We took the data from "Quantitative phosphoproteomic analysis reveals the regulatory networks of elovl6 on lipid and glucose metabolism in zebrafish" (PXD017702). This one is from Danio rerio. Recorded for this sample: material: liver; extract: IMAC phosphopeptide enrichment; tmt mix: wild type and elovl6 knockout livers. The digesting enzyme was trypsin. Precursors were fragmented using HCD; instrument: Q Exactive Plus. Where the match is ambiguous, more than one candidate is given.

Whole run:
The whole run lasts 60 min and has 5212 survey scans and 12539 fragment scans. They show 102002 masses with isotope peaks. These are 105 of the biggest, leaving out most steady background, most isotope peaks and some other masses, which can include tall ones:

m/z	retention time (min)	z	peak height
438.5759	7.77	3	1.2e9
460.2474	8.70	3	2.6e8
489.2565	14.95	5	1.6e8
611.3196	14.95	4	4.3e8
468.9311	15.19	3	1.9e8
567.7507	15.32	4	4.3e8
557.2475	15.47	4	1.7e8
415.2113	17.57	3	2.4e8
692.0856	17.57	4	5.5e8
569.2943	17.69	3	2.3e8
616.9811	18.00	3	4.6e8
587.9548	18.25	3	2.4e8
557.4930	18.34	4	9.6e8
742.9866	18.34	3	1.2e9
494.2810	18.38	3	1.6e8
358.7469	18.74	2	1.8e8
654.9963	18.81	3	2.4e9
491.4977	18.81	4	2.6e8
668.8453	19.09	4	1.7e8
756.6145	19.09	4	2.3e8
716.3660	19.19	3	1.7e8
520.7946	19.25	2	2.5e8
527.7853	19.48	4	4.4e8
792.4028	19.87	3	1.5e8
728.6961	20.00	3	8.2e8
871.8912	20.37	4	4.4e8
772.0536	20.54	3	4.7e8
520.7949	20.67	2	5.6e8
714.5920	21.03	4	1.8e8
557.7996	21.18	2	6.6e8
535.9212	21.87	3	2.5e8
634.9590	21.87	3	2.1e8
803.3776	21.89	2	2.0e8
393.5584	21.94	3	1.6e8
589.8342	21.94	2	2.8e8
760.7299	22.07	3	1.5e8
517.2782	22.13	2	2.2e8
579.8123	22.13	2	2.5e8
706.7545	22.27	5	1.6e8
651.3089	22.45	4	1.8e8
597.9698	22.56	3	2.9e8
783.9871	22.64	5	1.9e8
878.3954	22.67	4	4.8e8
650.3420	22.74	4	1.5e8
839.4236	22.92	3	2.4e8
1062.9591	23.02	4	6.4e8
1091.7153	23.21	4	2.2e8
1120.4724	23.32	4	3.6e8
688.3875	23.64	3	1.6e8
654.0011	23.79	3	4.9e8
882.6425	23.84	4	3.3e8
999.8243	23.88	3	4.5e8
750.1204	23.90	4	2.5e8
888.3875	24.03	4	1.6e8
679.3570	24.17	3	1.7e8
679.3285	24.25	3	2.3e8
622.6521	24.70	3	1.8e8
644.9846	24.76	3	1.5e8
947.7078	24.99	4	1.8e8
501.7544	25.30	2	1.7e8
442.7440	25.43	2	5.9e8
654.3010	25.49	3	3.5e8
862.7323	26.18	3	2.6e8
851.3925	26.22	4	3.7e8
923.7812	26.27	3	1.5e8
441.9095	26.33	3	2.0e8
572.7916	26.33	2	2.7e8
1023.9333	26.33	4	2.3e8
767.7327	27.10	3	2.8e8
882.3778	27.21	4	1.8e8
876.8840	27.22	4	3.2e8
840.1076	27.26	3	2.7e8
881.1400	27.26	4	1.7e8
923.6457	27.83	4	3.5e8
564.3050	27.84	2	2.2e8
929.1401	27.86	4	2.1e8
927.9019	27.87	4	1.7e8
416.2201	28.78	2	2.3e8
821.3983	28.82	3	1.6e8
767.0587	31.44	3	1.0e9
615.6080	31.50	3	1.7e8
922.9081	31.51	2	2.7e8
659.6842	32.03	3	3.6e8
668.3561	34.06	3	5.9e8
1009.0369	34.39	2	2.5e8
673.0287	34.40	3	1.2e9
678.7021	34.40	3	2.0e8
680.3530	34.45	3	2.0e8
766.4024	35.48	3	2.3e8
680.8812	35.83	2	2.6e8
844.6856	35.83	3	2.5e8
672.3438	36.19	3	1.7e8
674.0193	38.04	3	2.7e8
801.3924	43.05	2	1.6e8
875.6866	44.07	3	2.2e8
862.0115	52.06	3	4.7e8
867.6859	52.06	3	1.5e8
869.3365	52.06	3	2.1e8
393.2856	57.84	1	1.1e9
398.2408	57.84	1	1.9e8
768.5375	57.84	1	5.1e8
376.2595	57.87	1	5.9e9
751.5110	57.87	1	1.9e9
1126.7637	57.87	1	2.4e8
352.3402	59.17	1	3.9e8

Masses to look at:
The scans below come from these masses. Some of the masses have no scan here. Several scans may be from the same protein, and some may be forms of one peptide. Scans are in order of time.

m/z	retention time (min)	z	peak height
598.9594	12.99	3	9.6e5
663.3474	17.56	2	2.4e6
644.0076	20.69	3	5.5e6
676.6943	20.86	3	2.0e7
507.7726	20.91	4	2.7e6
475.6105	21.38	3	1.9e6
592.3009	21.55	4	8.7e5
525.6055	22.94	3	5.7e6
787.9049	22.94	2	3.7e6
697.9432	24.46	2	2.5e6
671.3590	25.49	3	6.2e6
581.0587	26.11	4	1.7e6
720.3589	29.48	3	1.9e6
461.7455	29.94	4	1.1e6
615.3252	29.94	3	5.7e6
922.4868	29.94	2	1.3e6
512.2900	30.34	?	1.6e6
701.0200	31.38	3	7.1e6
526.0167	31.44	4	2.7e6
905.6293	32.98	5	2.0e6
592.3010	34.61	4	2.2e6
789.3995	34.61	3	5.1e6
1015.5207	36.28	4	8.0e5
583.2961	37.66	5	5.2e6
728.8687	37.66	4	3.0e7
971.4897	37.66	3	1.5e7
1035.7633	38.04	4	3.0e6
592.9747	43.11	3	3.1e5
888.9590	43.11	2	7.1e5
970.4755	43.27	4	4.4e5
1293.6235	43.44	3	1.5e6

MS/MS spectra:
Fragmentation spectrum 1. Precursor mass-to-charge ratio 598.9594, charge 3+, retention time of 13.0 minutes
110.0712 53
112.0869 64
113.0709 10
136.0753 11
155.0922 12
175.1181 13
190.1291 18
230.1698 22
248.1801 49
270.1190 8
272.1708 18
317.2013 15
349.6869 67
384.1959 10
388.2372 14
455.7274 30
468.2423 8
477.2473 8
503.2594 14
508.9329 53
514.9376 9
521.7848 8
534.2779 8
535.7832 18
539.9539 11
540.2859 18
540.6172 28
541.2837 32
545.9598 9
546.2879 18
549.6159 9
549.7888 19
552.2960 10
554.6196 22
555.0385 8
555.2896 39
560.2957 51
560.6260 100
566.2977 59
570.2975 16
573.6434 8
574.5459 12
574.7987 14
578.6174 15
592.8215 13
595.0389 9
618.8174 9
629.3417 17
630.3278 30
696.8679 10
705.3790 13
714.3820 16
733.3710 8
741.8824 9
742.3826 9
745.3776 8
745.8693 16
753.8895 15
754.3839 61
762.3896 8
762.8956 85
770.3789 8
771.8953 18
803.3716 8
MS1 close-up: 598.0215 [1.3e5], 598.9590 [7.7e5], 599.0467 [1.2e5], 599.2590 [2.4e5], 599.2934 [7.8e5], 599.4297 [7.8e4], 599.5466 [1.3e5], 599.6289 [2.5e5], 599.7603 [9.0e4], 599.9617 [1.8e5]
Suggested sequence: no peptide assigned

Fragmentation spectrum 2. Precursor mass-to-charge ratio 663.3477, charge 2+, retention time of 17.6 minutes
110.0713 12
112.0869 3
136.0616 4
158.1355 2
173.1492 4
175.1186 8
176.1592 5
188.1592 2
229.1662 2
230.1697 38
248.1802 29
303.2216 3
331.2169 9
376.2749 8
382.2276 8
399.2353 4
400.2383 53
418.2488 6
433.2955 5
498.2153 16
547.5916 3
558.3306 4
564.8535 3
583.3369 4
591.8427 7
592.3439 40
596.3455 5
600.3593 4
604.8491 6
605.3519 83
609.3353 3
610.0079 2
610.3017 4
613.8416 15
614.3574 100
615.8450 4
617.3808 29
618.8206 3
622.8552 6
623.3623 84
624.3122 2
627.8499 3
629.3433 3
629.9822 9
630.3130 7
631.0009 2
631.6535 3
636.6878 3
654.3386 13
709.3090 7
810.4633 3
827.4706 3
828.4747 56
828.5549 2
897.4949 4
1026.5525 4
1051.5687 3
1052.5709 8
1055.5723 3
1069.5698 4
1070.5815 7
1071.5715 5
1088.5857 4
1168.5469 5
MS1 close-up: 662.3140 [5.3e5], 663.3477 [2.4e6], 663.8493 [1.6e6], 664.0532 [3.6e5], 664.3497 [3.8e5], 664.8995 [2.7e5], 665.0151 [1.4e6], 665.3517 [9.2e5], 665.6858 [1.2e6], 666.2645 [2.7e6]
Suggested sequence: [TMT6plex]-TS[Phospho]PNPSGK[TMT6plex] (confidence 99%)
From: Ribosome-binding protein 1a (rrbp1a, B8A4D7)
What each peak is:
230.1697: whole tag
303.2216: a1
331.2169: b1
376.2749: y1
400.2383: b2-H3PO4
433.2955: y2
498.2153: b2
600.3593: y4-NH3
614.3574: prec-H3PO4 2+
617.3808: y4
654.3386: prec-H2O 2+
709.3090: b4
810.4633: y6-H2O
828.4747: y6
897.4949: y7-H3PO4

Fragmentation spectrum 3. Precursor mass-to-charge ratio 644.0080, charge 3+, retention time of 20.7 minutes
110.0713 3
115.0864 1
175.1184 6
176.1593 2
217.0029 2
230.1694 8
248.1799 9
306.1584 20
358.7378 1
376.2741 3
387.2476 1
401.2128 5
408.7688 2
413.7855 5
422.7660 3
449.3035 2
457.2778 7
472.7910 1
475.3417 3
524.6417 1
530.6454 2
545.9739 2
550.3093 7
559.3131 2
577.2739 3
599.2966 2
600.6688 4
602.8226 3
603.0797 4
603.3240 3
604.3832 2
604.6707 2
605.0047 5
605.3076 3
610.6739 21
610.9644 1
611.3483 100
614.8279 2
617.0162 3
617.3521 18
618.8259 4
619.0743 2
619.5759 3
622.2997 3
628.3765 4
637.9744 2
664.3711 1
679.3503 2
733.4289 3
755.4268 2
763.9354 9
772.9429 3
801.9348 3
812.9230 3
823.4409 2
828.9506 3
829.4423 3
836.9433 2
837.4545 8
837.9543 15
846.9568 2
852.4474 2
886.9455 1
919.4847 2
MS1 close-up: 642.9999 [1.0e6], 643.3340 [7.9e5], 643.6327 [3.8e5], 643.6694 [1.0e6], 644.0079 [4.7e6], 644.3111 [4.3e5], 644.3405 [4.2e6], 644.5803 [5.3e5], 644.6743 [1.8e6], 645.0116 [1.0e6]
Suggested sequence: [TMT6plex]-EK[TMT6plex]QS[Phospho]ADEEVK[TMT6plex] (confidence 75%)
From: Ras-responsive element-binding protein 1 (rreb1b, A0A8N7TAJ7), if the peptide is right
What each peak is:
230.1694: whole tag
358.7378: b2 2+
376.2741: y1
422.7660: b3 2+
457.2778: b4-H3PO4 2+
475.3417: y2
550.3093: b6-H3PO4 2+
599.2966: b6 2+
604.3832: y3
611.3483: prec-H3PO4 3+
614.8279: b7-H3PO4 2+
679.3503: b8-H3PO4 2+
733.4289: y4
919.4847: y6

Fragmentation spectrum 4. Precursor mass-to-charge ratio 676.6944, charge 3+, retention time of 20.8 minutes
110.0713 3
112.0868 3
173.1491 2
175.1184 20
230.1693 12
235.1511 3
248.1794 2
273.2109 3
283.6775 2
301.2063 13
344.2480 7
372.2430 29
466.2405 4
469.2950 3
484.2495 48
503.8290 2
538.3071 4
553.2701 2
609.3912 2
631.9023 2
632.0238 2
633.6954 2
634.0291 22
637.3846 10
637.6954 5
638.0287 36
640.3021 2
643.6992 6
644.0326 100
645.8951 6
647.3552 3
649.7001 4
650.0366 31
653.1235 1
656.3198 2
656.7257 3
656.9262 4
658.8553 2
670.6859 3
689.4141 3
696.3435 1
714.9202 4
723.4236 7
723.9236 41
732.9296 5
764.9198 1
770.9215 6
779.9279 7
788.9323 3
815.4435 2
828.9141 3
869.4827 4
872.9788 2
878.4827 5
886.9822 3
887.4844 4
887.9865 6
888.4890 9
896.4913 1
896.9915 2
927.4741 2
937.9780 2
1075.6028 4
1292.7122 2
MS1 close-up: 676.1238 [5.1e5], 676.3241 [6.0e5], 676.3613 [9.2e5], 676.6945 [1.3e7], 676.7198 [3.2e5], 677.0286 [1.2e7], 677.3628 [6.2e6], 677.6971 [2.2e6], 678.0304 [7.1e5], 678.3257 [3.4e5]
Suggested sequence: [TMT6plex]-AAPPAPAQK[TMT6plex]SS[Phospho]PPDR (confidence 99%)
From: Ribosome-binding protein 1a (rrbp1a, B8A4D7)
What each peak is:
112.0868: immonium R-NH3
175.1184: y1
230.1693: whole tag
273.2109: a1
301.2063: b1
344.2480: a2
372.2430: b2
466.2405: y4-H2O
469.2950: b3
484.2495: y4
553.2701: y5-H3PO4
609.3912: a5
637.3846: b5
640.3021: y6-H3PO4
644.0326: prec-H3PO4 3+
645.8951: b9 2+
647.3552: y10-H3PO4 2+
670.6859: prec-H2O 3+
689.4141: b10 2+
696.3435: y10 2+
723.9236: b11-H3PO4 2+
779.9279: y13-H3PO4 2+
815.4435: y14-H3PO4 2+
828.9141: y13 2+
878.4827: b14-H3PO4 2+
927.4741: b14 2+

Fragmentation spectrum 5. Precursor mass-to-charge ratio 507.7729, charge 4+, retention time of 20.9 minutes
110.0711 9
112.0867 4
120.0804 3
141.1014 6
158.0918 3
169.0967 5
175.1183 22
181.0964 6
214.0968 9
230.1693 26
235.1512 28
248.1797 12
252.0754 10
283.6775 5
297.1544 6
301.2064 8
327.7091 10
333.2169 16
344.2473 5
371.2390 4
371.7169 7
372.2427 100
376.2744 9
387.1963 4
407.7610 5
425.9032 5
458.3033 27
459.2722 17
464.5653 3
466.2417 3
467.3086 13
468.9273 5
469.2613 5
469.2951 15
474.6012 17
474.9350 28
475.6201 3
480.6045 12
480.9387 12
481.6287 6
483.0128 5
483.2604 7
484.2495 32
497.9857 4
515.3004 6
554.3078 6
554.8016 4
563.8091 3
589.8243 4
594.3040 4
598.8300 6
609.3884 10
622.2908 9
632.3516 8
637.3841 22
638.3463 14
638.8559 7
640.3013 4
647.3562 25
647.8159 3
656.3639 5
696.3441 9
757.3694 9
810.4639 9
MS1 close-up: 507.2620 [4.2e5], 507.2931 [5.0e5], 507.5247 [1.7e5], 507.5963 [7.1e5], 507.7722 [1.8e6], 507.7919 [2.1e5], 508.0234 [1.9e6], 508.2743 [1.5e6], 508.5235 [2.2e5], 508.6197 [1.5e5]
Same neutral mass as scan 4, at another charge and at about the same time. The peaks in common include that scan's b1, b2, b3, b5, y1, y4 and y10 2+.
Suggested sequence: [TMT6plex]-AAPPAPAQK[TMT6plex]SS[Phospho]PPDR (confidence 85%); or [TMT6plex]-AAPPAPAQK[TMT6plex]S[Phospho]SPPDR (confidence 15%)
The peaks do not settle the modification site.
From: Ribosome-binding protein 1a (rrbp1a, B8A4D7)
What each peak is for the leading candidate:
112.0867: immonium R-NH3
158.0918: y1-NH3
175.1183: y1
230.1693: whole tag
297.1544: int PAQ
301.2064: b1
344.2473: a2
372.2427: b2
387.1963: y3
464.5653: y10 3+
466.2417: y4-H2O
469.2951: b3
484.2495: y4
598.8300: y9-H3PO4 2+
609.3884: a5
637.3841: b5
640.3013: y6-H3PO4
647.3562: y10-H3PO4 2+
647.8159: y9 2+
696.3441: y10 2+

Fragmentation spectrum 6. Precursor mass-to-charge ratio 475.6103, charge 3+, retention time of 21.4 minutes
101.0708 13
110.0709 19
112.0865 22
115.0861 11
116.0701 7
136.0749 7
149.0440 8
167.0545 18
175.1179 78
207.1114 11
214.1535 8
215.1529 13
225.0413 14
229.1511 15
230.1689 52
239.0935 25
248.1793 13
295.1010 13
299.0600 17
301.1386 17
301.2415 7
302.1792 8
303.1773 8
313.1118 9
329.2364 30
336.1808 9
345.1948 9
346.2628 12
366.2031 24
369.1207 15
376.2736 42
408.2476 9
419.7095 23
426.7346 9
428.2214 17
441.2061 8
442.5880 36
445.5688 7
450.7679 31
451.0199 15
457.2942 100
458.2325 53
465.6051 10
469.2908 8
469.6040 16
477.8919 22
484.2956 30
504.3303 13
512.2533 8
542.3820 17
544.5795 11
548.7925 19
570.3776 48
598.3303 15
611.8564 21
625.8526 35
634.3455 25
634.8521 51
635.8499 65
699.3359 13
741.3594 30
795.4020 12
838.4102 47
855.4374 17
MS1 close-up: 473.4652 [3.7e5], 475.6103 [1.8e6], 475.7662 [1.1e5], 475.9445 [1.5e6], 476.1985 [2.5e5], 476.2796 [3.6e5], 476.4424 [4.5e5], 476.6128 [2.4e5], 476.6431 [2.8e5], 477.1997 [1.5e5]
Suggested sequence: [TMT6plex]-VQIPSGRPGER (confidence 99%)
From: Tight junction protein 1 isoform X1 (tjp1b, A0AC58IYV1)
What each peak is:
101.0708: immonium Q
112.0865: immonium R-NH3
175.1179: y1
230.1689: whole tag
301.2415: a1
329.2364: b1
336.1808: y6 2+
419.7095: y8-NH3 2+
428.2214: y8 2+
441.2061: y4-NH3
457.2942: b2
458.2325: y4
469.6040: prec-H2O 3+
484.2956: b7 2+
542.3820: a3
548.7925: y10 2+
570.3776: b3
625.8526: b10 2+
741.3594: y7-NH3
838.4102: y8-NH3
855.4374: y8

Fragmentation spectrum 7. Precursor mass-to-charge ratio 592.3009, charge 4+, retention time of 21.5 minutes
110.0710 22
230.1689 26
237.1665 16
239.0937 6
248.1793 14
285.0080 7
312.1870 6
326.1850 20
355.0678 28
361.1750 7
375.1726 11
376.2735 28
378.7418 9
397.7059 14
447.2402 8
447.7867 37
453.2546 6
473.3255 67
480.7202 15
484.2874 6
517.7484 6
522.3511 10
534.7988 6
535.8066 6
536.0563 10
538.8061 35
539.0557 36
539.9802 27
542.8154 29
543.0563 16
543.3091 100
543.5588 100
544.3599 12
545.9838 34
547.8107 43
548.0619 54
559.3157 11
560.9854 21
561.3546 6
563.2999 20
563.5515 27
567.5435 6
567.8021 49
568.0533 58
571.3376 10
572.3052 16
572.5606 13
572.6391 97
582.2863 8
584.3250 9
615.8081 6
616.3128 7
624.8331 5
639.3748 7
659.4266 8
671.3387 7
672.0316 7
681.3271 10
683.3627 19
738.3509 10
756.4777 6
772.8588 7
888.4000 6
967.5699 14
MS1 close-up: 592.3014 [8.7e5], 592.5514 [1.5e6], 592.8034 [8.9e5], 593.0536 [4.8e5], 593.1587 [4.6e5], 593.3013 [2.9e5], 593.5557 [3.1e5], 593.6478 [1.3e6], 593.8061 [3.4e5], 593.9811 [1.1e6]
Suggested sequence: [TMT6plex]-SDRHS[Phospho]VSS[Phospho]NLPPRPAK[TMT6plex] (confidence 40%); or [TMT6plex]-SDRHS[Phospho]VS[Phospho]SNLPPRPAK[TMT6plex] (confidence 20%); or [TMT6plex]-S[Phospho]DRHSVSS[Phospho]NLPPRPAK[TMT6plex] (confidence 20%); or [TMT6plex]-S[Phospho]DRHSVS[Phospho]SNLPPRPAK[TMT6plex] (confidence 10%)
The peaks do not settle the modification site.
From: Tight junction protein 1 isoform X1 (tjp1b, A0AC58IYV1)
What each peak is for the leading candidate:
110.0710: immonium H
230.1689: whole tag
376.2735: y1
397.7059: b5-H3PO4 2+
447.2402: b6-H3PO4 2+
447.7867: y6 2+
544.3599: y3
561.3546: y8 2+
567.8021: prec-H3PO4 4+
568.0533: prec-H3PO4 4+ isotope
639.3748: y10-H3PO4 2+

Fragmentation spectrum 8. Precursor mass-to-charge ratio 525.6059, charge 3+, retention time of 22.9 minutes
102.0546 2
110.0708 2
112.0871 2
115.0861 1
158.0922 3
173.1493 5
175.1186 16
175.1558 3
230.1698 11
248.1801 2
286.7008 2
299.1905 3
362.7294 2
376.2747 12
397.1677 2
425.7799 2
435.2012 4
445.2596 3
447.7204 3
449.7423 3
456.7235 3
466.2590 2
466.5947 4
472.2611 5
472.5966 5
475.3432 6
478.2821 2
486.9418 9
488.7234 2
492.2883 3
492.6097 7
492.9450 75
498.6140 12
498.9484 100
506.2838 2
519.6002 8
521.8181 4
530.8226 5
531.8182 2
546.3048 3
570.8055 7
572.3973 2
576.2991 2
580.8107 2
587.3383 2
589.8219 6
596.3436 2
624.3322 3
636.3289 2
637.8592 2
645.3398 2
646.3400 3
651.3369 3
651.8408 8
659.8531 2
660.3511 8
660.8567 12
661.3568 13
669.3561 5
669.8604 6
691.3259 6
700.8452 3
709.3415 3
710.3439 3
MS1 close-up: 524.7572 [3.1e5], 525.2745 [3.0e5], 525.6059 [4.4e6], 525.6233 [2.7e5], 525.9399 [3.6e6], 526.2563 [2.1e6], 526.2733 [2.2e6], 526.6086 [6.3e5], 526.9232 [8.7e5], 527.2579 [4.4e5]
Suggested sequence: [TMT6plex]-S[Phospho]SGK[TMT6plex]LEMER (confidence 95%)
From: Afadin isoform X13 (afdna, A0AC58I673)
What each peak is:
102.0546: immonium E
112.0871: immonium R-NH3
158.0922: y1-NH3
175.1186: y1
230.1698: whole tag
397.1677: b1
435.2012: y3
449.7423: b4 2+
492.9450: prec-H3PO4 3+
506.2838: b5 2+
519.6002: prec-H2O 3+
521.8181: b6-H3PO4 2+
546.3048: y7 2+
570.8055: b6 2+
580.8107: y8-H2O 2+
587.3383: b7-H3PO4 2+
589.8219: y8 2+
636.3289: b7 2+
700.8452: b8 2+

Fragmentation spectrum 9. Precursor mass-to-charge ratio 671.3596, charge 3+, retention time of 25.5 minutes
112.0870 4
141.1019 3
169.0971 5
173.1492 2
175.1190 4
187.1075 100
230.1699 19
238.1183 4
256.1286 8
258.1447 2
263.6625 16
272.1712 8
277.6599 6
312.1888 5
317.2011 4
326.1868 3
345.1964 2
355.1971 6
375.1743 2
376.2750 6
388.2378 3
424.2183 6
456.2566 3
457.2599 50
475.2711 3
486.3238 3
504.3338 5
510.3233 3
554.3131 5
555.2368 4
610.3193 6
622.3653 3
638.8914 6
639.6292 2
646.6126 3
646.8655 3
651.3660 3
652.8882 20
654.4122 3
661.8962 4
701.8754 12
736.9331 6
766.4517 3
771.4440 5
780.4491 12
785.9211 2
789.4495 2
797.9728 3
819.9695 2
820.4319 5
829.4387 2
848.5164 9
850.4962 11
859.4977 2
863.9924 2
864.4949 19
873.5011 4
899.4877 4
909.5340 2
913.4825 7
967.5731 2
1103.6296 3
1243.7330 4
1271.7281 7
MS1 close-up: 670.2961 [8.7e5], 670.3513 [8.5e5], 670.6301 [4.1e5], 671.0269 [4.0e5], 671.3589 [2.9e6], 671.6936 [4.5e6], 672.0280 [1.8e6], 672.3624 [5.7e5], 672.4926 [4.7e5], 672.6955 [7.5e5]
Suggested sequence: [TMT6plex]-SAS[Phospho]PPPAQK[TMT6plex]PASPAPA (confidence 99%)
From: Ribosome-binding protein 1a (rrbp1a, B8A4D7)
What each peak is:
169.0971: y2-H2O
187.1075: y2
230.1699: whole tag
238.1183: int PAS-H2O
256.1286: int PAS
258.1447: y3
317.2011: b1
355.1971: y4
388.2378: b2
424.2183: y5-H2O
457.2599: b3-H3PO4
486.3238: int QK[TMT6plex]
554.3131: b4-H3PO4
555.2368: b3
610.3193: y7
651.3660: b5-H3PO4
652.8882: b9-H3PO4 2+
654.4122: int PAQK[TMT6plex]
701.8754: b9 2+
736.9331: b11-H3PO4 2+
780.4491: b12-H3PO4 2+
785.9211: b11 2+
820.4319: b12-H2O 2+
829.4387: b12 2+
848.5164: int PPPAQK[TMT6plex]
864.4949: b14-H3PO4 2+
913.4825: b14 2+
967.5731: y8

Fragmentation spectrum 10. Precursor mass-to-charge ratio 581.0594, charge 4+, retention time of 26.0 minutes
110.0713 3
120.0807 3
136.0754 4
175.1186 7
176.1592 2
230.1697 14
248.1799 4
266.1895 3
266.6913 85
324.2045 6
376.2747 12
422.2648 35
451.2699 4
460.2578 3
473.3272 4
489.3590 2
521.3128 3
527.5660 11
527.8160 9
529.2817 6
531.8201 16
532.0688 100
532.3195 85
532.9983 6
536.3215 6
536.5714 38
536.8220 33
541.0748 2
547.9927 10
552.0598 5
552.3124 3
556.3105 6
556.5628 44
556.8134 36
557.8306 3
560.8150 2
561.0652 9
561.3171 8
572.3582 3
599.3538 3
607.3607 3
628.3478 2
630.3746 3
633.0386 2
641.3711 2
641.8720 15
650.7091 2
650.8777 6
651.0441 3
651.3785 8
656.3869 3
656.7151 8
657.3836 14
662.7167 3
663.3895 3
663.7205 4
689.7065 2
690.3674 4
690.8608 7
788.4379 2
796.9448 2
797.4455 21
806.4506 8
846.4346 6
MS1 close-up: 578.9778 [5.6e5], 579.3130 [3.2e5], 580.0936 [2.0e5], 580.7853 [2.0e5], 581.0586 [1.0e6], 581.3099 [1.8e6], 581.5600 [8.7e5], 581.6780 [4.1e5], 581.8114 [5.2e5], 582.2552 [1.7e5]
Suggested sequence: [TMT6plex]-TES[Phospho]VEK[TMT6plex]VS[Phospho]PVDK[TMT6plex]R (confidence 90%); or [TMT6plex]-T[Phospho]ESVEK[TMT6plex]VS[Phospho]PVDK[TMT6plex]R (confidence 5%)
The peaks do not settle the modification site.
From: Tight junction protein 1 isoform X1 (tjp1b, A0AC58IYV1)
What each peak is for the leading candidate:
175.1186: y1
230.1697: whole tag
266.6913: y2 2+
324.2045: y3 2+
422.2648: y5 2+
460.2578: b2
529.2817: b3-H3PO4
556.5628: prec-H3PO4 4+
556.8134: prec-H3PO4 4+ isotope
557.8306: b6-H3PO4 2+
572.3582: int VDK[TMT6plex]
607.3607: b7-H3PO4 2+
628.3478: b4-H3PO4
630.3746: y3-NH3
690.8608: b8-H3PO4 2+
846.4346: b11-H3PO4 2+

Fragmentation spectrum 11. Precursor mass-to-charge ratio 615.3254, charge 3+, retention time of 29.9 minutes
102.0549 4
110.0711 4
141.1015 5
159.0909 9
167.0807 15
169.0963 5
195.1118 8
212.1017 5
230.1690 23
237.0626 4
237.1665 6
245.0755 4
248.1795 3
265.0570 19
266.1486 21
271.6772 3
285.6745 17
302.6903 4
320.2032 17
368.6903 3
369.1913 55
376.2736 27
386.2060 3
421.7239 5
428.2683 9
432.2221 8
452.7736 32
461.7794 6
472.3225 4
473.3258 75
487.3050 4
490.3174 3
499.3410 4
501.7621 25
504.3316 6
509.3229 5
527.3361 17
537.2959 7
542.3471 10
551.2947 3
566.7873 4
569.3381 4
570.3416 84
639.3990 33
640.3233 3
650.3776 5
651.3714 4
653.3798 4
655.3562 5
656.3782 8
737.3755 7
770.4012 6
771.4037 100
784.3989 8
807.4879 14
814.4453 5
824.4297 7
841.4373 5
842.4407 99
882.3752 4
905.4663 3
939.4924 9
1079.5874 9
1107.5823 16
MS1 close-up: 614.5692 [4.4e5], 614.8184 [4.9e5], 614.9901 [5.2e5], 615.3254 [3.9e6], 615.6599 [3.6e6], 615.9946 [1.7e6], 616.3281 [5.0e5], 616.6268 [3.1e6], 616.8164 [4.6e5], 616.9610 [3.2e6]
Suggested sequence: [TMT6plex]-PTVEDAPPAPS[Phospho]PK[TMT6plex] (confidence 99%)
From: Ribosome-binding protein 1a (rrbp1a, B8A4D7)
What each peak is:
102.0549: immonium E
141.1015: int AP-CO
169.0963: int AP
195.1118: int PP
230.1690: whole tag
237.0626: int PS[Phospho]-CO
237.1665: y2 2+
245.0755: int ED
265.0570: int PS[Phospho]
266.1486: int APP
271.6772: y3-H3PO4 2+
320.2032: y4-H3PO4 2+
369.1913: y4 2+
376.2736: y1
428.2683: b2
452.7736: y7-H3PO4 2+
473.3258: y2
499.3410: a3
501.7621: y7 2+
509.3229: b3-H2O
527.3361: b3
542.3471: y3-H3PO4
639.3990: y4-H3PO4
640.3233: y3
656.3782: b4
737.3755: y4
771.4037: b5
807.4879: y6-H3PO4
814.4453: a6
824.4297: b6-H2O
842.4407: b6
905.4663: y6
939.4924: b7
1079.5874: a9
1107.5823: b9

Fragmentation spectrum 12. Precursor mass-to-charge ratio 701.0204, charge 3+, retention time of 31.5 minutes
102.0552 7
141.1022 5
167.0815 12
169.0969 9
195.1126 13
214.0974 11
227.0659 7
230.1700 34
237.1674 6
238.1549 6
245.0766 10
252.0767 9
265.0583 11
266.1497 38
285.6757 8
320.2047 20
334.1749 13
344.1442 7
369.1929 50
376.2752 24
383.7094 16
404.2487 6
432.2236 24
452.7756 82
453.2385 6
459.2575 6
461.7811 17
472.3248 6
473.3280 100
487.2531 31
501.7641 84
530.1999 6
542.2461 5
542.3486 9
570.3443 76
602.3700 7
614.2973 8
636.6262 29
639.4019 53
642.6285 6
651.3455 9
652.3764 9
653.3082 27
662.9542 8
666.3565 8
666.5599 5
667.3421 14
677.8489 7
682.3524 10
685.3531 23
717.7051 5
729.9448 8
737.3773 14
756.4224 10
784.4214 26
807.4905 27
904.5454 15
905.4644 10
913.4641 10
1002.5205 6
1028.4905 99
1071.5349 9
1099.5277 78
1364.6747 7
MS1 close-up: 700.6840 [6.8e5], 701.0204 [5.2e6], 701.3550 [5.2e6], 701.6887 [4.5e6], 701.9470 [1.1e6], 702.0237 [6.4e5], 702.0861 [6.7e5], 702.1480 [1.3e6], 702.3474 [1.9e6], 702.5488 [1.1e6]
Against scan 11, the neutral mass is about 257.09 Da heavier. Recurring here: scan 11's y1, y2, y2 2+, y4, y4 2+, y6 and y7 2+. Shifted by that mass: that scan's b2 to 685.3531 (b4 here), b3 to 784.4214 (b5 here), b4 to 913.4641 (b6 here), b5 to 1028.4905 (b7 here), b6 to 1099.5277 (b8 here).
Suggested sequence: [TMT6plex]-PC[Carbamidomethyl]PTVEDAPPAPS[Phospho]PK[TMT6plex] (confidence 99%)
From: Ribosome-binding protein 1a (rrbp1a, B8A4D7)
What each peak is:
102.0552: immonium E
141.1022: int AP-CO
169.0969: int AP
195.1126: int PP
227.0659: int ED-H2O
230.1700: whole tag
237.1674: y2 2+
245.0766: int ED
265.0583: int PS[Phospho]
266.1497: int APP
320.2047: y4-H3PO4 2+
344.1442: int VED
369.1929: y4 2+
376.2752: y1
404.2487: y6-H3PO4 2+
452.7756: y7-H3PO4 2+
453.2385: y6 2+
459.2575: a2
473.3280: y2
487.2531: b2
501.7641: y7 2+
530.1999: int PPAPS[Phospho]
542.2461: int PTVED
542.3486: y3-H3PO4
639.4019: y4-H3PO4
667.3421: b4-H2O
685.3531: b4
737.3773: y4
756.4224: a5
784.4214: b5
807.4905: y6-H3PO4
904.5454: y7-H3PO4
905.4644: y6
913.4641: b6
1002.5205: y7
1028.4905: b7
1071.5349: a8
1099.5277: b8
1364.6747: b11

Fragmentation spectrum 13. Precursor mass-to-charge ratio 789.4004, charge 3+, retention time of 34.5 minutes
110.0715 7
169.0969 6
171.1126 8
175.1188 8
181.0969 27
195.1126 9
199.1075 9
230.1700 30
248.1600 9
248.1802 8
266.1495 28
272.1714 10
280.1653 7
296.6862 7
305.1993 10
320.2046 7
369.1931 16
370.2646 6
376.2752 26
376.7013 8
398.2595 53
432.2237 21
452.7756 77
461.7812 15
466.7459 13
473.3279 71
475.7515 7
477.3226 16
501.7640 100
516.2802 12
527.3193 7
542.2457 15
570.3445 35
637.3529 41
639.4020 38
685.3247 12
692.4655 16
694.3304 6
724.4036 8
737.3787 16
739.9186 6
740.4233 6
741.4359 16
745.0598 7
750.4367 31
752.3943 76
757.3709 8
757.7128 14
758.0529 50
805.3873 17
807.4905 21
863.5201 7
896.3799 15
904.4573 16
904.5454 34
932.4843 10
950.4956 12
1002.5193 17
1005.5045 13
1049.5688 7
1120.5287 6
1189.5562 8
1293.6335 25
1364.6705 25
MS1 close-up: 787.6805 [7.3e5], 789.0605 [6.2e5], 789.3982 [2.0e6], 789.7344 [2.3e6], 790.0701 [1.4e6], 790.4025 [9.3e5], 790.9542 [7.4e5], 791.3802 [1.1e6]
Compared with scan 12, this peptide measures about 265.14 Da heavier. Shared peaks include scan 12's y1, y2, y4, y4 2+, y7 and y7 2+. Moved by the same mass: that scan's b2 to 752.3943 (b5 here), b4 to 950.4956 (b7 here), b5 to 1049.5688 (b8 here), b7 to 1293.6335 (b10 here), b8 to 1364.6705 (b11 here).
Suggested sequence: [TMT6plex]-PAPPC[Carbamidomethyl]PTVEDAPPAPS[Phospho]PK[TMT6plex] (confidence 99%)
From: Ribosome-binding protein 1a (rrbp1a, B8A4D7)
What each peak is:
169.0969: int AP
171.1126: int PT-CO
181.0969: int PT-H2O
195.1126: int PP
199.1075: int PT
230.1700: whole tag
266.1495: int APP
320.2046: y4-H3PO4 2+
369.1931: y4 2+
370.2646: a2
376.2752: y1
398.2595: b2
452.7756: y7-H3PO4 2+
473.3279: y2
501.7640: y7 2+
542.2457: int PTVED
639.4020: y4-H3PO4
724.4036: a5
737.3787: y4
752.3943: b5
807.4905: y6-H3PO4
904.5454: y7-H3PO4
932.4843: b7-H2O
950.4956: b7
1002.5193: y7
1049.5688: b8
1293.6335: b10
1364.6705: b11

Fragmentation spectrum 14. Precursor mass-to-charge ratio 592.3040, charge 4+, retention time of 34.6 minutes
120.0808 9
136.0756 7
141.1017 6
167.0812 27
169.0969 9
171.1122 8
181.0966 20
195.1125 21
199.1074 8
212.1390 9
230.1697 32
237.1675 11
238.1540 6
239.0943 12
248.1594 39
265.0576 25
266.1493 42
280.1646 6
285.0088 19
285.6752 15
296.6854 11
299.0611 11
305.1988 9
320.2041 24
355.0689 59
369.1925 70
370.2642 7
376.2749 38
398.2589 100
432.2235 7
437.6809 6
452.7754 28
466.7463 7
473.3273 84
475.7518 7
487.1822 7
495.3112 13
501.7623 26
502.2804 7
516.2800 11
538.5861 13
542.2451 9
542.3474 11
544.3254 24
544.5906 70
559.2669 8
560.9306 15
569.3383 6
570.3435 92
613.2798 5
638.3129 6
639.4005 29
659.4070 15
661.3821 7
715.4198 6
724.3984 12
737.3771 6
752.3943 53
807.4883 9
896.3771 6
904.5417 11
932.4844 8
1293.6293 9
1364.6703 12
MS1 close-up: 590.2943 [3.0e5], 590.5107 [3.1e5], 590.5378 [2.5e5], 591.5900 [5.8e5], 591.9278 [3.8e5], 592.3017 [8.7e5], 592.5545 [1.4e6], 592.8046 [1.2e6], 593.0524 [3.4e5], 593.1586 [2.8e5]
The same neutral mass as scan 13, at another charge and at about the same time. The peaks in common include scan 13's b5, b10, b11, y1, y2, y4, y4 2+ and y7 2+.
Suggested sequence: [TMT6plex]-PAPPC[Carbamidomethyl]PTVEDAPPAPS[Phospho]PK[TMT6plex] (confidence 99%)
From: Ribosome-binding protein 1a (rrbp1a, B8A4D7)
What each peak is:
141.1017: int AP-CO
169.0969: int AP
171.1122: int PT-CO
181.0966: int PT-H2O
195.1125: int PP
199.1074: int PT
230.1697: whole tag
237.1675: y2 2+
265.0576: int PS[Phospho]
266.1493: int APP
320.2041: y4-H3PO4 2+
369.1925: y4 2+
370.2642: a2
376.2749: y1
398.2589: b2
452.7754: y7-H3PO4 2+
473.3273: y2
495.3112: b3
501.7623: y7 2+
542.2451: int PTVED
542.3474: y3-H3PO4
613.2798: int PTVEDA
639.4005: y4-H3PO4
724.3984: a5
737.3771: y4
752.3943: b5
807.4883: y6-H3PO4
904.5417: y7-H3PO4
932.4844: b7-H2O
1293.6293: b10
1364.6703: b11

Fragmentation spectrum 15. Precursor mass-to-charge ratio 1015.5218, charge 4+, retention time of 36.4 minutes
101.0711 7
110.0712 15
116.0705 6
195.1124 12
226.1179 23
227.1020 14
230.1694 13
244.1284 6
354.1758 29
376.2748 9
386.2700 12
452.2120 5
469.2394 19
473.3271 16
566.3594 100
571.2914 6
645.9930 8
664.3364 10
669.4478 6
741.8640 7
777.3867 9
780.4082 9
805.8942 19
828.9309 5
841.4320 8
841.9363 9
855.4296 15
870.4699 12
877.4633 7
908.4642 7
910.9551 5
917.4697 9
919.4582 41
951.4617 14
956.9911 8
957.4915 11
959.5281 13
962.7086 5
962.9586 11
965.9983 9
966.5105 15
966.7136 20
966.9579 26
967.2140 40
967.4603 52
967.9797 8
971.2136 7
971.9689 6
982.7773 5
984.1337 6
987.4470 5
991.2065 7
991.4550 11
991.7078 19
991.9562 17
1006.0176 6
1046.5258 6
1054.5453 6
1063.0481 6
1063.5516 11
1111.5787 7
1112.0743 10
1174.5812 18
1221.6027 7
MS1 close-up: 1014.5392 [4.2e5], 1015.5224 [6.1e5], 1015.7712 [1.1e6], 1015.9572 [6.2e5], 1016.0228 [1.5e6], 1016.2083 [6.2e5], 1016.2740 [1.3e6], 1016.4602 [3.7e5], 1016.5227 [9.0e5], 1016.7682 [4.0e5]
Suggested sequence: [TMT6plex]-RPT[Phospho]PPPSPNTQAGVQPPPPPPPIAHPVFSHNAPQQP (confidence 75%); or [TMT6plex]-RPTPPPS[Phospho]PNTQAGVQPPPPPPPIAHPVFSHNAPQQP (confidence 10%)
The peaks do not settle the modification site.
From: Ccdc6b protein (ccdc6b, A0AUQ3)
What each peak is for the leading candidate:
101.0711: immonium Q
110.0712: immonium H
116.0705: y1
195.1124: int PP
226.1179: y2-H2O
227.1020: y2-NH3
230.1694: whole tag
244.1284: y2
354.1758: y3-H2O
386.2700: b1
452.2120: y4-NH3
469.2394: y4
566.3594: b3-H3PO4
664.3364: b3
741.8640: b11 2+
777.3867: b12 2+
805.8942: b13 2+
855.4296: b14 2+
870.4699: b15-H3PO4 2+
908.4642: y17-H2O 2+
917.4697: y17 2+
919.4582: b15 2+
956.9911: y18-H2O 2+
957.4915: y18-NH3 2+
965.9983: y18 2+
967.9797: b16 2+
1006.0176: y19-NH3 2+
1054.5453: y20-NH3 2+
1063.0481: y20 2+
1063.5516: y20 2+ isotope
1111.5787: y21 2+
1112.0743: y21 2+ isotope
1221.6027: y11

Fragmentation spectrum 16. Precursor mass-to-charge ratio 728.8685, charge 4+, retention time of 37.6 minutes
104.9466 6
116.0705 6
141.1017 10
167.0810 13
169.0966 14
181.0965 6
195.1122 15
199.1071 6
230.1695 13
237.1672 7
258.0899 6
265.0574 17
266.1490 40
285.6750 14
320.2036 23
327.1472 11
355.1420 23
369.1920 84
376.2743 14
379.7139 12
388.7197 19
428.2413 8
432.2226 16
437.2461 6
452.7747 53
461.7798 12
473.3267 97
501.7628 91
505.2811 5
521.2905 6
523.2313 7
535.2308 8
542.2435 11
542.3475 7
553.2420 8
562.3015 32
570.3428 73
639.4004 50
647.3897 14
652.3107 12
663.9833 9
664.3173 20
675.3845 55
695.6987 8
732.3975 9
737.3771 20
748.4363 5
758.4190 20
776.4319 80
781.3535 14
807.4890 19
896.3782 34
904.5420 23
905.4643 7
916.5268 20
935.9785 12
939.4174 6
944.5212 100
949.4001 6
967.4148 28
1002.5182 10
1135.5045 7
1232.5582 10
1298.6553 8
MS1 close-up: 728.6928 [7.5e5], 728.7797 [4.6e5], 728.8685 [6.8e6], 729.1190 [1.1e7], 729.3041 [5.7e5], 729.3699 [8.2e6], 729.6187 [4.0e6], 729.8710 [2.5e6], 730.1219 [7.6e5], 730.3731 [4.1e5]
Against scan 14, this peptide measures about 546.26 Da heavier. Shared peaks include scan 14's y1, y2, y2 2+, y4, y4 2+ and y7 2+. Shifted by that mass: scan 14's b2 to 944.5212 (b8 here), b5 to 1298.6553 (b11 here).
Suggested sequence: [TMT6plex]-STSGITPAPPC[Carbamidomethyl]PTVEDAPPAPS[Phospho]PK[TMT6plex] (confidence 99%)
From: Ribosome-binding protein 1a (rrbp1a, B8A4D7)
What each peak is:
141.1017: int PA-CO
169.0966: int PA
181.0965: int TP-H2O
195.1122: int PP
199.1071: int TP
230.1695: whole tag
237.1672: y2 2+
258.0899: int PC[Carbamidomethyl]
265.0574: int PS[Phospho]
266.1490: int PAP
320.2036: y4-H3PO4 2+
355.1420: int PPC[Carbamidomethyl]
369.1920: y4 2+
376.2743: y1
452.7747: y7-H3PO4 2+
473.3267: y2
501.7628: y7 2+
505.2811: b3
523.2313: int PAPPC[Carbamidomethyl]
542.2435: int PTVED
542.3475: y3-H3PO4
553.2420: int PPC[Carbamidomethyl]PT
562.3015: b4
639.4004: y4-H3PO4
647.3897: a5
652.3107: int PPC[Carbamidomethyl]PTV
675.3845: b5
737.3771: y4
748.4363: a6
758.4190: b6-H2O
776.4319: b6
807.4890: y6-H3PO4
904.5420: y7-H3PO4
905.4643: y6
916.5268: a8
935.9785: y16-H3PO4 2+
944.5212: b8
1002.5182: y7
1298.6553: b11

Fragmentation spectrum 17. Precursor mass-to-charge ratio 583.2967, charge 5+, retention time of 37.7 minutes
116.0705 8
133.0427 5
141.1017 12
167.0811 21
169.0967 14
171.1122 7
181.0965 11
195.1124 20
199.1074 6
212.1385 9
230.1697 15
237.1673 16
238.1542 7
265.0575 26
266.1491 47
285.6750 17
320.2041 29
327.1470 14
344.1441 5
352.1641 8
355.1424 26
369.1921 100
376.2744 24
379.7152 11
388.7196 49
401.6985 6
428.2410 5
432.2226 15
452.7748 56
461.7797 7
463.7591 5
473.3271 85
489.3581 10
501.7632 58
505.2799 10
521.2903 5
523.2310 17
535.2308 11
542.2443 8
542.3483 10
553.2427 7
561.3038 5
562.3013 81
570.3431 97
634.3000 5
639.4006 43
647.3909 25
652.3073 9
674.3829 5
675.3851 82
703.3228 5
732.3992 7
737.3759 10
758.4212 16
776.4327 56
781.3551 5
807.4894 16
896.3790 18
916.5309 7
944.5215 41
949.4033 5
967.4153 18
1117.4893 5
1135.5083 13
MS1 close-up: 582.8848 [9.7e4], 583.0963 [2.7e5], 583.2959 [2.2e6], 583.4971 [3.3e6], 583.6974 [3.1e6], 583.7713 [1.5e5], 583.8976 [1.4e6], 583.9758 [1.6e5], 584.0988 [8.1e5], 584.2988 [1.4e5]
Same neutral mass as scan 16, at another charge and at about the same time. Recurring here: that scan's b6, b8, y1, y2, y2 2+, y4, y4 2+ and y7 2+.
Suggested sequence: [TMT6plex]-STSGITPAPPC[Carbamidomethyl]PTVEDAPPAPS[Phospho]PK[TMT6plex] (confidence 90%)
From: Ribosome-binding protein 1a (rrbp1a, B8A4D7)
What each peak is:
133.0427: immonium C(cam)
141.1017: int PA-CO
169.0967: int PA
171.1122: int GI
181.0965: int TP-H2O
195.1124: int PP
199.1074: int TP
230.1697: whole tag
237.1673: y2 2+
265.0575: int PS[Phospho]
266.1491: int PAP
320.2041: y4-H3PO4 2+
344.1441: int VED
355.1424: int PPC[Carbamidomethyl]
369.1921: y4 2+
376.2744: y1
452.7748: y7-H3PO4 2+
473.3271: y2
501.7632: y7 2+
505.2799: b3
523.2310: int PAPPC[Carbamidomethyl]
542.2443: int PTVED
542.3483: y3-H3PO4
553.2427: int PPC[Carbamidomethyl]PT
562.3013: b4
639.4006: y4-H3PO4
647.3909: a5
652.3073: int PPC[Carbamidomethyl]PTV
675.3851: b5
737.3759: y4
758.4212: b6-H2O
776.4327: b6
807.4894: y6-H3PO4
916.5309: a8
944.5215: b8

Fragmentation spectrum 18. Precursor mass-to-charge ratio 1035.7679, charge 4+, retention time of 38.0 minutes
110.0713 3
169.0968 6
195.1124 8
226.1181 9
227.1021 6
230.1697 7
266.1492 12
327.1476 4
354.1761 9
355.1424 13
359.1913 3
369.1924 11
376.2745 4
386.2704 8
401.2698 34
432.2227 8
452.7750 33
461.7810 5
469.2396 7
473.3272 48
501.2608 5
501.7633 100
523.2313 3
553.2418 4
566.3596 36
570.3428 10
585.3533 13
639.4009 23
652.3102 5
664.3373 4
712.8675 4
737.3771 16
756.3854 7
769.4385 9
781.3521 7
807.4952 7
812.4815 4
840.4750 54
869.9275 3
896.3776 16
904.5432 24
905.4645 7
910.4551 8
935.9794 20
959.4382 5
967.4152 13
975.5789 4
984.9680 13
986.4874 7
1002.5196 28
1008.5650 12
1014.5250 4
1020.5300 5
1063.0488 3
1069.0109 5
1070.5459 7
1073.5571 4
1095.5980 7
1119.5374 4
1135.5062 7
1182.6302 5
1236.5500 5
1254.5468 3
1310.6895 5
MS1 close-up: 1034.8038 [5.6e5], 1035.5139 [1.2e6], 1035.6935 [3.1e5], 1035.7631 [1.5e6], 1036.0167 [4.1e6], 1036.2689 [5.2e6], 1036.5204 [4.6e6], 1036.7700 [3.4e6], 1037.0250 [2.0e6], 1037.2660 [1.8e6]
Suggested sequence: [TMT6plex]-RPT[Phospho]PPPS[Phospho]PNTQAGVQPPPPPPPIAHPVFSHNAPQQP via the M+1 peak (confidence 50%); or [TMT6plex]-RPT[Phospho]PPPSPNT[Phospho]QAGVQPPPPPPPIAHPVFSHNAPQQP via the M+1 peak (confidence 5%)
The peaks do not settle the modification site.
From: Ccdc6b protein (ccdc6b, A0AUQ3), if the peptide is right
What each peak is for the leading candidate:
110.0713: immonium H
226.1181: y2-H2O
227.1021: y2-NH3
230.1697: whole tag
354.1761: y3-H2O
386.2704: b1
469.2396: y4
553.2418: b7-NH3 2+
566.3596: b3-H3PO4
664.3373: b3
910.4551: b15-H3PO4 2+
959.4382: b15 2+
1014.5250: y19 2+
1063.0488: y20 2+

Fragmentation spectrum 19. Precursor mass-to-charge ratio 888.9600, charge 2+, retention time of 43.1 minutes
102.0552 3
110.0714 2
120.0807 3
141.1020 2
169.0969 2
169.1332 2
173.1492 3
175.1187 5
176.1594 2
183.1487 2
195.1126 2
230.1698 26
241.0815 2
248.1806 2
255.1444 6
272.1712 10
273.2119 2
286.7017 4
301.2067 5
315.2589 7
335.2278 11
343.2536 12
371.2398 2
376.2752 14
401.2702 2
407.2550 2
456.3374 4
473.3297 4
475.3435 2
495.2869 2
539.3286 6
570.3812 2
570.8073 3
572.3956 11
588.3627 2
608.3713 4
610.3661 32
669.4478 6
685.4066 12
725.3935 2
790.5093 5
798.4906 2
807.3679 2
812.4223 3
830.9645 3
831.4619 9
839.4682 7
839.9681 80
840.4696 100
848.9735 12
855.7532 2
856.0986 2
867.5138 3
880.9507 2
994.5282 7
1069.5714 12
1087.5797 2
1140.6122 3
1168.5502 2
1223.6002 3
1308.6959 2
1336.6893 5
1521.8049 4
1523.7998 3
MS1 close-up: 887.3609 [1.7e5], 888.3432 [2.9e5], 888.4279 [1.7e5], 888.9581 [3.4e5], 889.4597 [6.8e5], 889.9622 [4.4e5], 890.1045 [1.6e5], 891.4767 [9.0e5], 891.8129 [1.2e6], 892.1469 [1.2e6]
Suggested sequence: [TMT6plex]-ILNDLS[Phospho]SDAPAVPR (confidence 95%)
From: Creb1 protein (creb1a, Q803K8)
What each peak is:
141.1020: int AP-CO
169.0969: int AP
175.1187: y1
230.1698: whole tag
255.1444: y2-NH3
272.1712: y2
315.2589: a1
343.2536: b1
371.2398: y3
456.3374: b2
539.3286: y5
570.3812: b3
610.3661: y6
685.4066: b4
725.3935: y7
798.4906: b5
812.4223: y8
839.9681: prec-H3PO4 2+
840.4696: prec-H3PO4 2+ isotope
867.5138: b6-H3PO4
994.5282: y10-H3PO4
1069.5714: b8-H3PO4
1140.6122: b9-H3PO4
1223.6002: y12-H3PO4
1308.6959: b11-H3PO4
1336.6893: y13-H3PO4

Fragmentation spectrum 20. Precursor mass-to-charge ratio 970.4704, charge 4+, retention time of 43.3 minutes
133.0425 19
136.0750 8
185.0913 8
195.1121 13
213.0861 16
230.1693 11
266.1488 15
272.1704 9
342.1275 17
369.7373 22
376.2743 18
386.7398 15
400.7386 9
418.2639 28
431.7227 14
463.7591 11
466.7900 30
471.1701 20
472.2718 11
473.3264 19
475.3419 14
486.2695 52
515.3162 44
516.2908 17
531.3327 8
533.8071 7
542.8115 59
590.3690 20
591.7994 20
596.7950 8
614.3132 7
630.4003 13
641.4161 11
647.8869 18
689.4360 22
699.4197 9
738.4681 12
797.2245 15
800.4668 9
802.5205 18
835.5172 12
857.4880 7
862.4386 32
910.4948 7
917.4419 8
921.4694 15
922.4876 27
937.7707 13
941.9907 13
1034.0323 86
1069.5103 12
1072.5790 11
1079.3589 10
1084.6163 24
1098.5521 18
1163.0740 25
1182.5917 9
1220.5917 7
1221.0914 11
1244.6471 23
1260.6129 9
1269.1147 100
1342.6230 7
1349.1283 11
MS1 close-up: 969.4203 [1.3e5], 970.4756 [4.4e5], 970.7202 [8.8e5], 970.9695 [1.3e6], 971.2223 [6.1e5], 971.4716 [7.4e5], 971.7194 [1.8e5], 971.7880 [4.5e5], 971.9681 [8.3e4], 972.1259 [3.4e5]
Suggested sequence: [TMT6plex]-ITSVS[Phospho]TGNLC[Carbamidomethyl]PDEEPSPPRPEAYPIPTQTYPR (confidence 85%); or [TMT6plex]-ITSVST[Phospho]GNLC[Carbamidomethyl]PDEEPSPPRPEAYPIPTQTYPR (confidence 15%)
The peaks do not settle the modification site.
From: Afadin isoform X13 (afdna, A0AC58I673)
What each peak is for the leading candidate:
133.0425: immonium C(cam)
136.0750: immonium Y
230.1693: whole tag
272.1704: y2
342.1275: int PDE
431.7227: y7 2+
471.1701: int PDEE
531.3327: b3
630.4003: b4
699.4197: b5-H3PO4
800.4668: b6-H3PO4
857.4880: b7-H3PO4
862.4386: y7
941.9907: y16 2+
1034.0323: y18 2+
1069.5103: b8
1072.5790: y9
1084.6163: b9-H3PO4
1098.5521: y19 2+
1163.0740: y20 2+
1182.5917: b9
1220.5917: y21 2+
1221.0914: y21 2+ isotope
1244.6471: b10-H3PO4
1269.1147: y22 2+
1342.6230: b10
1349.1283: y23 2+

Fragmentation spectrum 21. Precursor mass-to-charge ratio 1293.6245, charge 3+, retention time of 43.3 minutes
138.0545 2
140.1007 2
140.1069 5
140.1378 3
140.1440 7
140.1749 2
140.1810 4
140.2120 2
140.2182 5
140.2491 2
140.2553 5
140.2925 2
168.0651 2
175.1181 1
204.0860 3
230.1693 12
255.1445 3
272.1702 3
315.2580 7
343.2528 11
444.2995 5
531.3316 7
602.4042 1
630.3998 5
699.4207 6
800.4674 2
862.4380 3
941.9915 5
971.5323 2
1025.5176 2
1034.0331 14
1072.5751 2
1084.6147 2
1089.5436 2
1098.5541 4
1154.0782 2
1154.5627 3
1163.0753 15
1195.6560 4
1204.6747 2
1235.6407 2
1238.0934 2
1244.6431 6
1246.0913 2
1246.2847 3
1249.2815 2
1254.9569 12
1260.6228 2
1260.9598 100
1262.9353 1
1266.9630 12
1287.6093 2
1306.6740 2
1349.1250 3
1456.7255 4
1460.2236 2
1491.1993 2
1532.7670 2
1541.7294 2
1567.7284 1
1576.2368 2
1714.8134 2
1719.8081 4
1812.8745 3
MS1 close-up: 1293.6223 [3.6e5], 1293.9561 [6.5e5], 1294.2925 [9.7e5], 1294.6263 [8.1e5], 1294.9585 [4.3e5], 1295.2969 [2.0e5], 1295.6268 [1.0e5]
The same neutral mass as scan 20, in a different charge state and at about the same time. Recurring here: scan 20's y2, y7, y9, y16 2+, y18 2+, y19 2+, y20 2+ and y23 2+.
Suggested sequence: [TMT6plex]-ITSVS[Phospho]TGNLC[Carbamidomethyl]PDEEPSPPRPEAYPIPTQTYPR (confidence 95%); or [TMT6plex]-ITSVST[Phospho]GNLC[Carbamidomethyl]PDEEPSPPRPEAYPIPTQTYPR (confidence 5%)
The peaks do not settle the modification site.
From: Afadin isoform X13 (afdna, A0AC58I673)
What each peak is for the leading candidate:
175.1181: y1
230.1693: whole tag
255.1445: y2-NH3
272.1702: y2
315.2580: a1
343.2528: b1
444.2995: b2
531.3316: b3
602.4042: a4
630.3998: b4
699.4207: b5-H3PO4
800.4674: b6-H3PO4
862.4380: y7
941.9915: y16 2+
971.5323: b8-H3PO4
1025.5176: y18-NH3 2+
1034.0331: y18 2+
1072.5751: y9
1084.6147: b9-H3PO4
1089.5436: y19-H2O 2+
1098.5541: y19 2+
1154.0782: y20-H2O 2+
1154.5627: y20-NH3 2+
1163.0753: y20 2+
1235.6407: y10
1238.0934: b21-H3PO4 2+
1244.6431: b10-H3PO4
1260.9598: prec-H3PO4 3+
1287.6093: prec-H2O 3+
1306.6740: y11
1349.1250: y23 2+
1456.7255: b12-H3PO4
1460.2236: b25-H3PO4 2+
1491.1993: y26 2+
1532.7670: y13
1541.7294: y27 2+
1576.2368: y28-H3PO4 2+
1714.8134: b14-H3PO4
1719.8081: y31-H3PO4 2+

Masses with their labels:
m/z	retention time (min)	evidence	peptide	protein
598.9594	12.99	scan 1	unassigned	-
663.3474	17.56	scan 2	[TMT6plex]-TS[Phospho]PNPSGK[TMT6plex]	rrbp1a
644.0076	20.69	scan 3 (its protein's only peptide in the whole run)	[TMT6plex]-EK[TMT6plex]QS[Phospho]ADEEVK[TMT6plex] (uncertain)	rreb1b, if the peptide is right (rests on one peptide)
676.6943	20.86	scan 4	[TMT6plex]-AAPPAPAQK[TMT6plex]SS[Phospho]PPDR	rrbp1a
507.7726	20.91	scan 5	[TMT6plex]-AAPPAPAQK[TMT6plex]SS[Phospho]PPDR (site uncertain)	rrbp1a
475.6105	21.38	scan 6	[TMT6plex]-VQIPSGRPGER	tjp1b
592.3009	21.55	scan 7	[TMT6plex]-SDRHS[Phospho]VSS[Phospho]NLPPRPAK[TMT6plex] (site uncertain)	tjp1b
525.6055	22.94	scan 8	[TMT6plex]-S[Phospho]SGK[TMT6plex]LEMER	afdna
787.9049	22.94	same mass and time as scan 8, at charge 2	[TMT6plex]-S[Phospho]SGK[TMT6plex]LEMER	afdna
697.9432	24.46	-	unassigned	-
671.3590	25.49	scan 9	[TMT6plex]-SAS[Phospho]PPPAQK[TMT6plex]PASPAPA	rrbp1a
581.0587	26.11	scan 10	[TMT6plex]-TES[Phospho]VEK[TMT6plex]VS[Phospho]PVDK[TMT6plex]R (site uncertain)	tjp1b
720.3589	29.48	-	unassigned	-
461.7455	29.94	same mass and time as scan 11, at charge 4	[TMT6plex]-PTVEDAPPAPS[Phospho]PK[TMT6plex]	rrbp1a
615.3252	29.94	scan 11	[TMT6plex]-PTVEDAPPAPS[Phospho]PK[TMT6plex]	rrbp1a
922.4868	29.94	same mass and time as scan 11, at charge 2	[TMT6plex]-PTVEDAPPAPS[Phospho]PK[TMT6plex]	rrbp1a
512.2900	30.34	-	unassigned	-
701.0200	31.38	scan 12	[TMT6plex]-PC[Carbamidomethyl]PTVEDAPPAPS[Phospho]PK[TMT6plex]	rrbp1a
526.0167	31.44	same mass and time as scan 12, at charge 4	[TMT6plex]-PC[Carbamidomethyl]PTVEDAPPAPS[Phospho]PK[TMT6plex]	rrbp1a
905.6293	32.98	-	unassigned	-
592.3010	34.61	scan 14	[TMT6plex]-PAPPC[Carbamidomethyl]PTVEDAPPAPS[Phospho]PK[TMT6plex]	rrbp1a
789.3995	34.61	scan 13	[TMT6plex]-PAPPC[Carbamidomethyl]PTVEDAPPAPS[Phospho]PK[TMT6plex]	rrbp1a
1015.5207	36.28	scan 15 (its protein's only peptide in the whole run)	[TMT6plex]-RPT[Phospho]PPPSPNTQAGVQPPPPPPPIAHPVFSHNAPQQP (site uncertain)	ccdc6b (rests on one peptide)
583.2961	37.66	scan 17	[TMT6plex]-STSGITPAPPC[Carbamidomethyl]PTVEDAPPAPS[Phospho]PK[TMT6plex]	rrbp1a
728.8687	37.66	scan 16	[TMT6plex]-STSGITPAPPC[Carbamidomethyl]PTVEDAPPAPS[Phospho]PK[TMT6plex]	rrbp1a
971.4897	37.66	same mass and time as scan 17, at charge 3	[TMT6plex]-STSGITPAPPC[Carbamidomethyl]PTVEDAPPAPS[Phospho]PK[TMT6plex]	rrbp1a
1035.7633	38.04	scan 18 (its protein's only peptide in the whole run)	[TMT6plex]-RPT[Phospho]PPPS[Phospho]PNTQAGVQPPPPPPPIAHPVFSHNAPQQP via the M+1 peak (uncertain)	ccdc6b, if the peptide is right (rests on one peptide)
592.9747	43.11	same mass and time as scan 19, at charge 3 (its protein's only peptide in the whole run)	[TMT6plex]-ILNDLS[Phospho]SDAPAVPR	creb1a (rests on one peptide)
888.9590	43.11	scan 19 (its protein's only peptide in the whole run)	[TMT6plex]-ILNDLS[Phospho]SDAPAVPR	creb1a (rests on one peptide)
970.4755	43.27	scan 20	[TMT6plex]-ITSVS[Phospho]TGNLC[Carbamidomethyl]PDEEPSPPRPEAYPIPTQTYPR (site uncertain)	afdna
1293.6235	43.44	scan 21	[TMT6plex]-ITSVS[Phospho]TGNLC[Carbamidomethyl]PDEEPSPPRPEAYPIPTQTYPR (site uncertain)	afdna

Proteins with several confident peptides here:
- Scans 2, 4, 5, 9, 11, 12, 13, 14, 16 and 17: 7 peptides of Ribosome-binding protein 1a (rrbp1a, B8A4D7). These scans cover residues 206-213, 215-230, 369-383 and 396-419 of its 1336 residues.
- Scans 6, 7 and 10: 3 peptides of Tight junction protein 1 isoform X1 (tjp1b, A0AC58IYV1). These scans cover residues 203-213, 288-303 and 1528-1540 of its 1853 residues.
- Scans 8, 20 and 21: 2 peptides of Afadin isoform X13 (afdna, A0AC58I673). These scans cover residues 529-537 and 1172-1203 of its 1931 residues.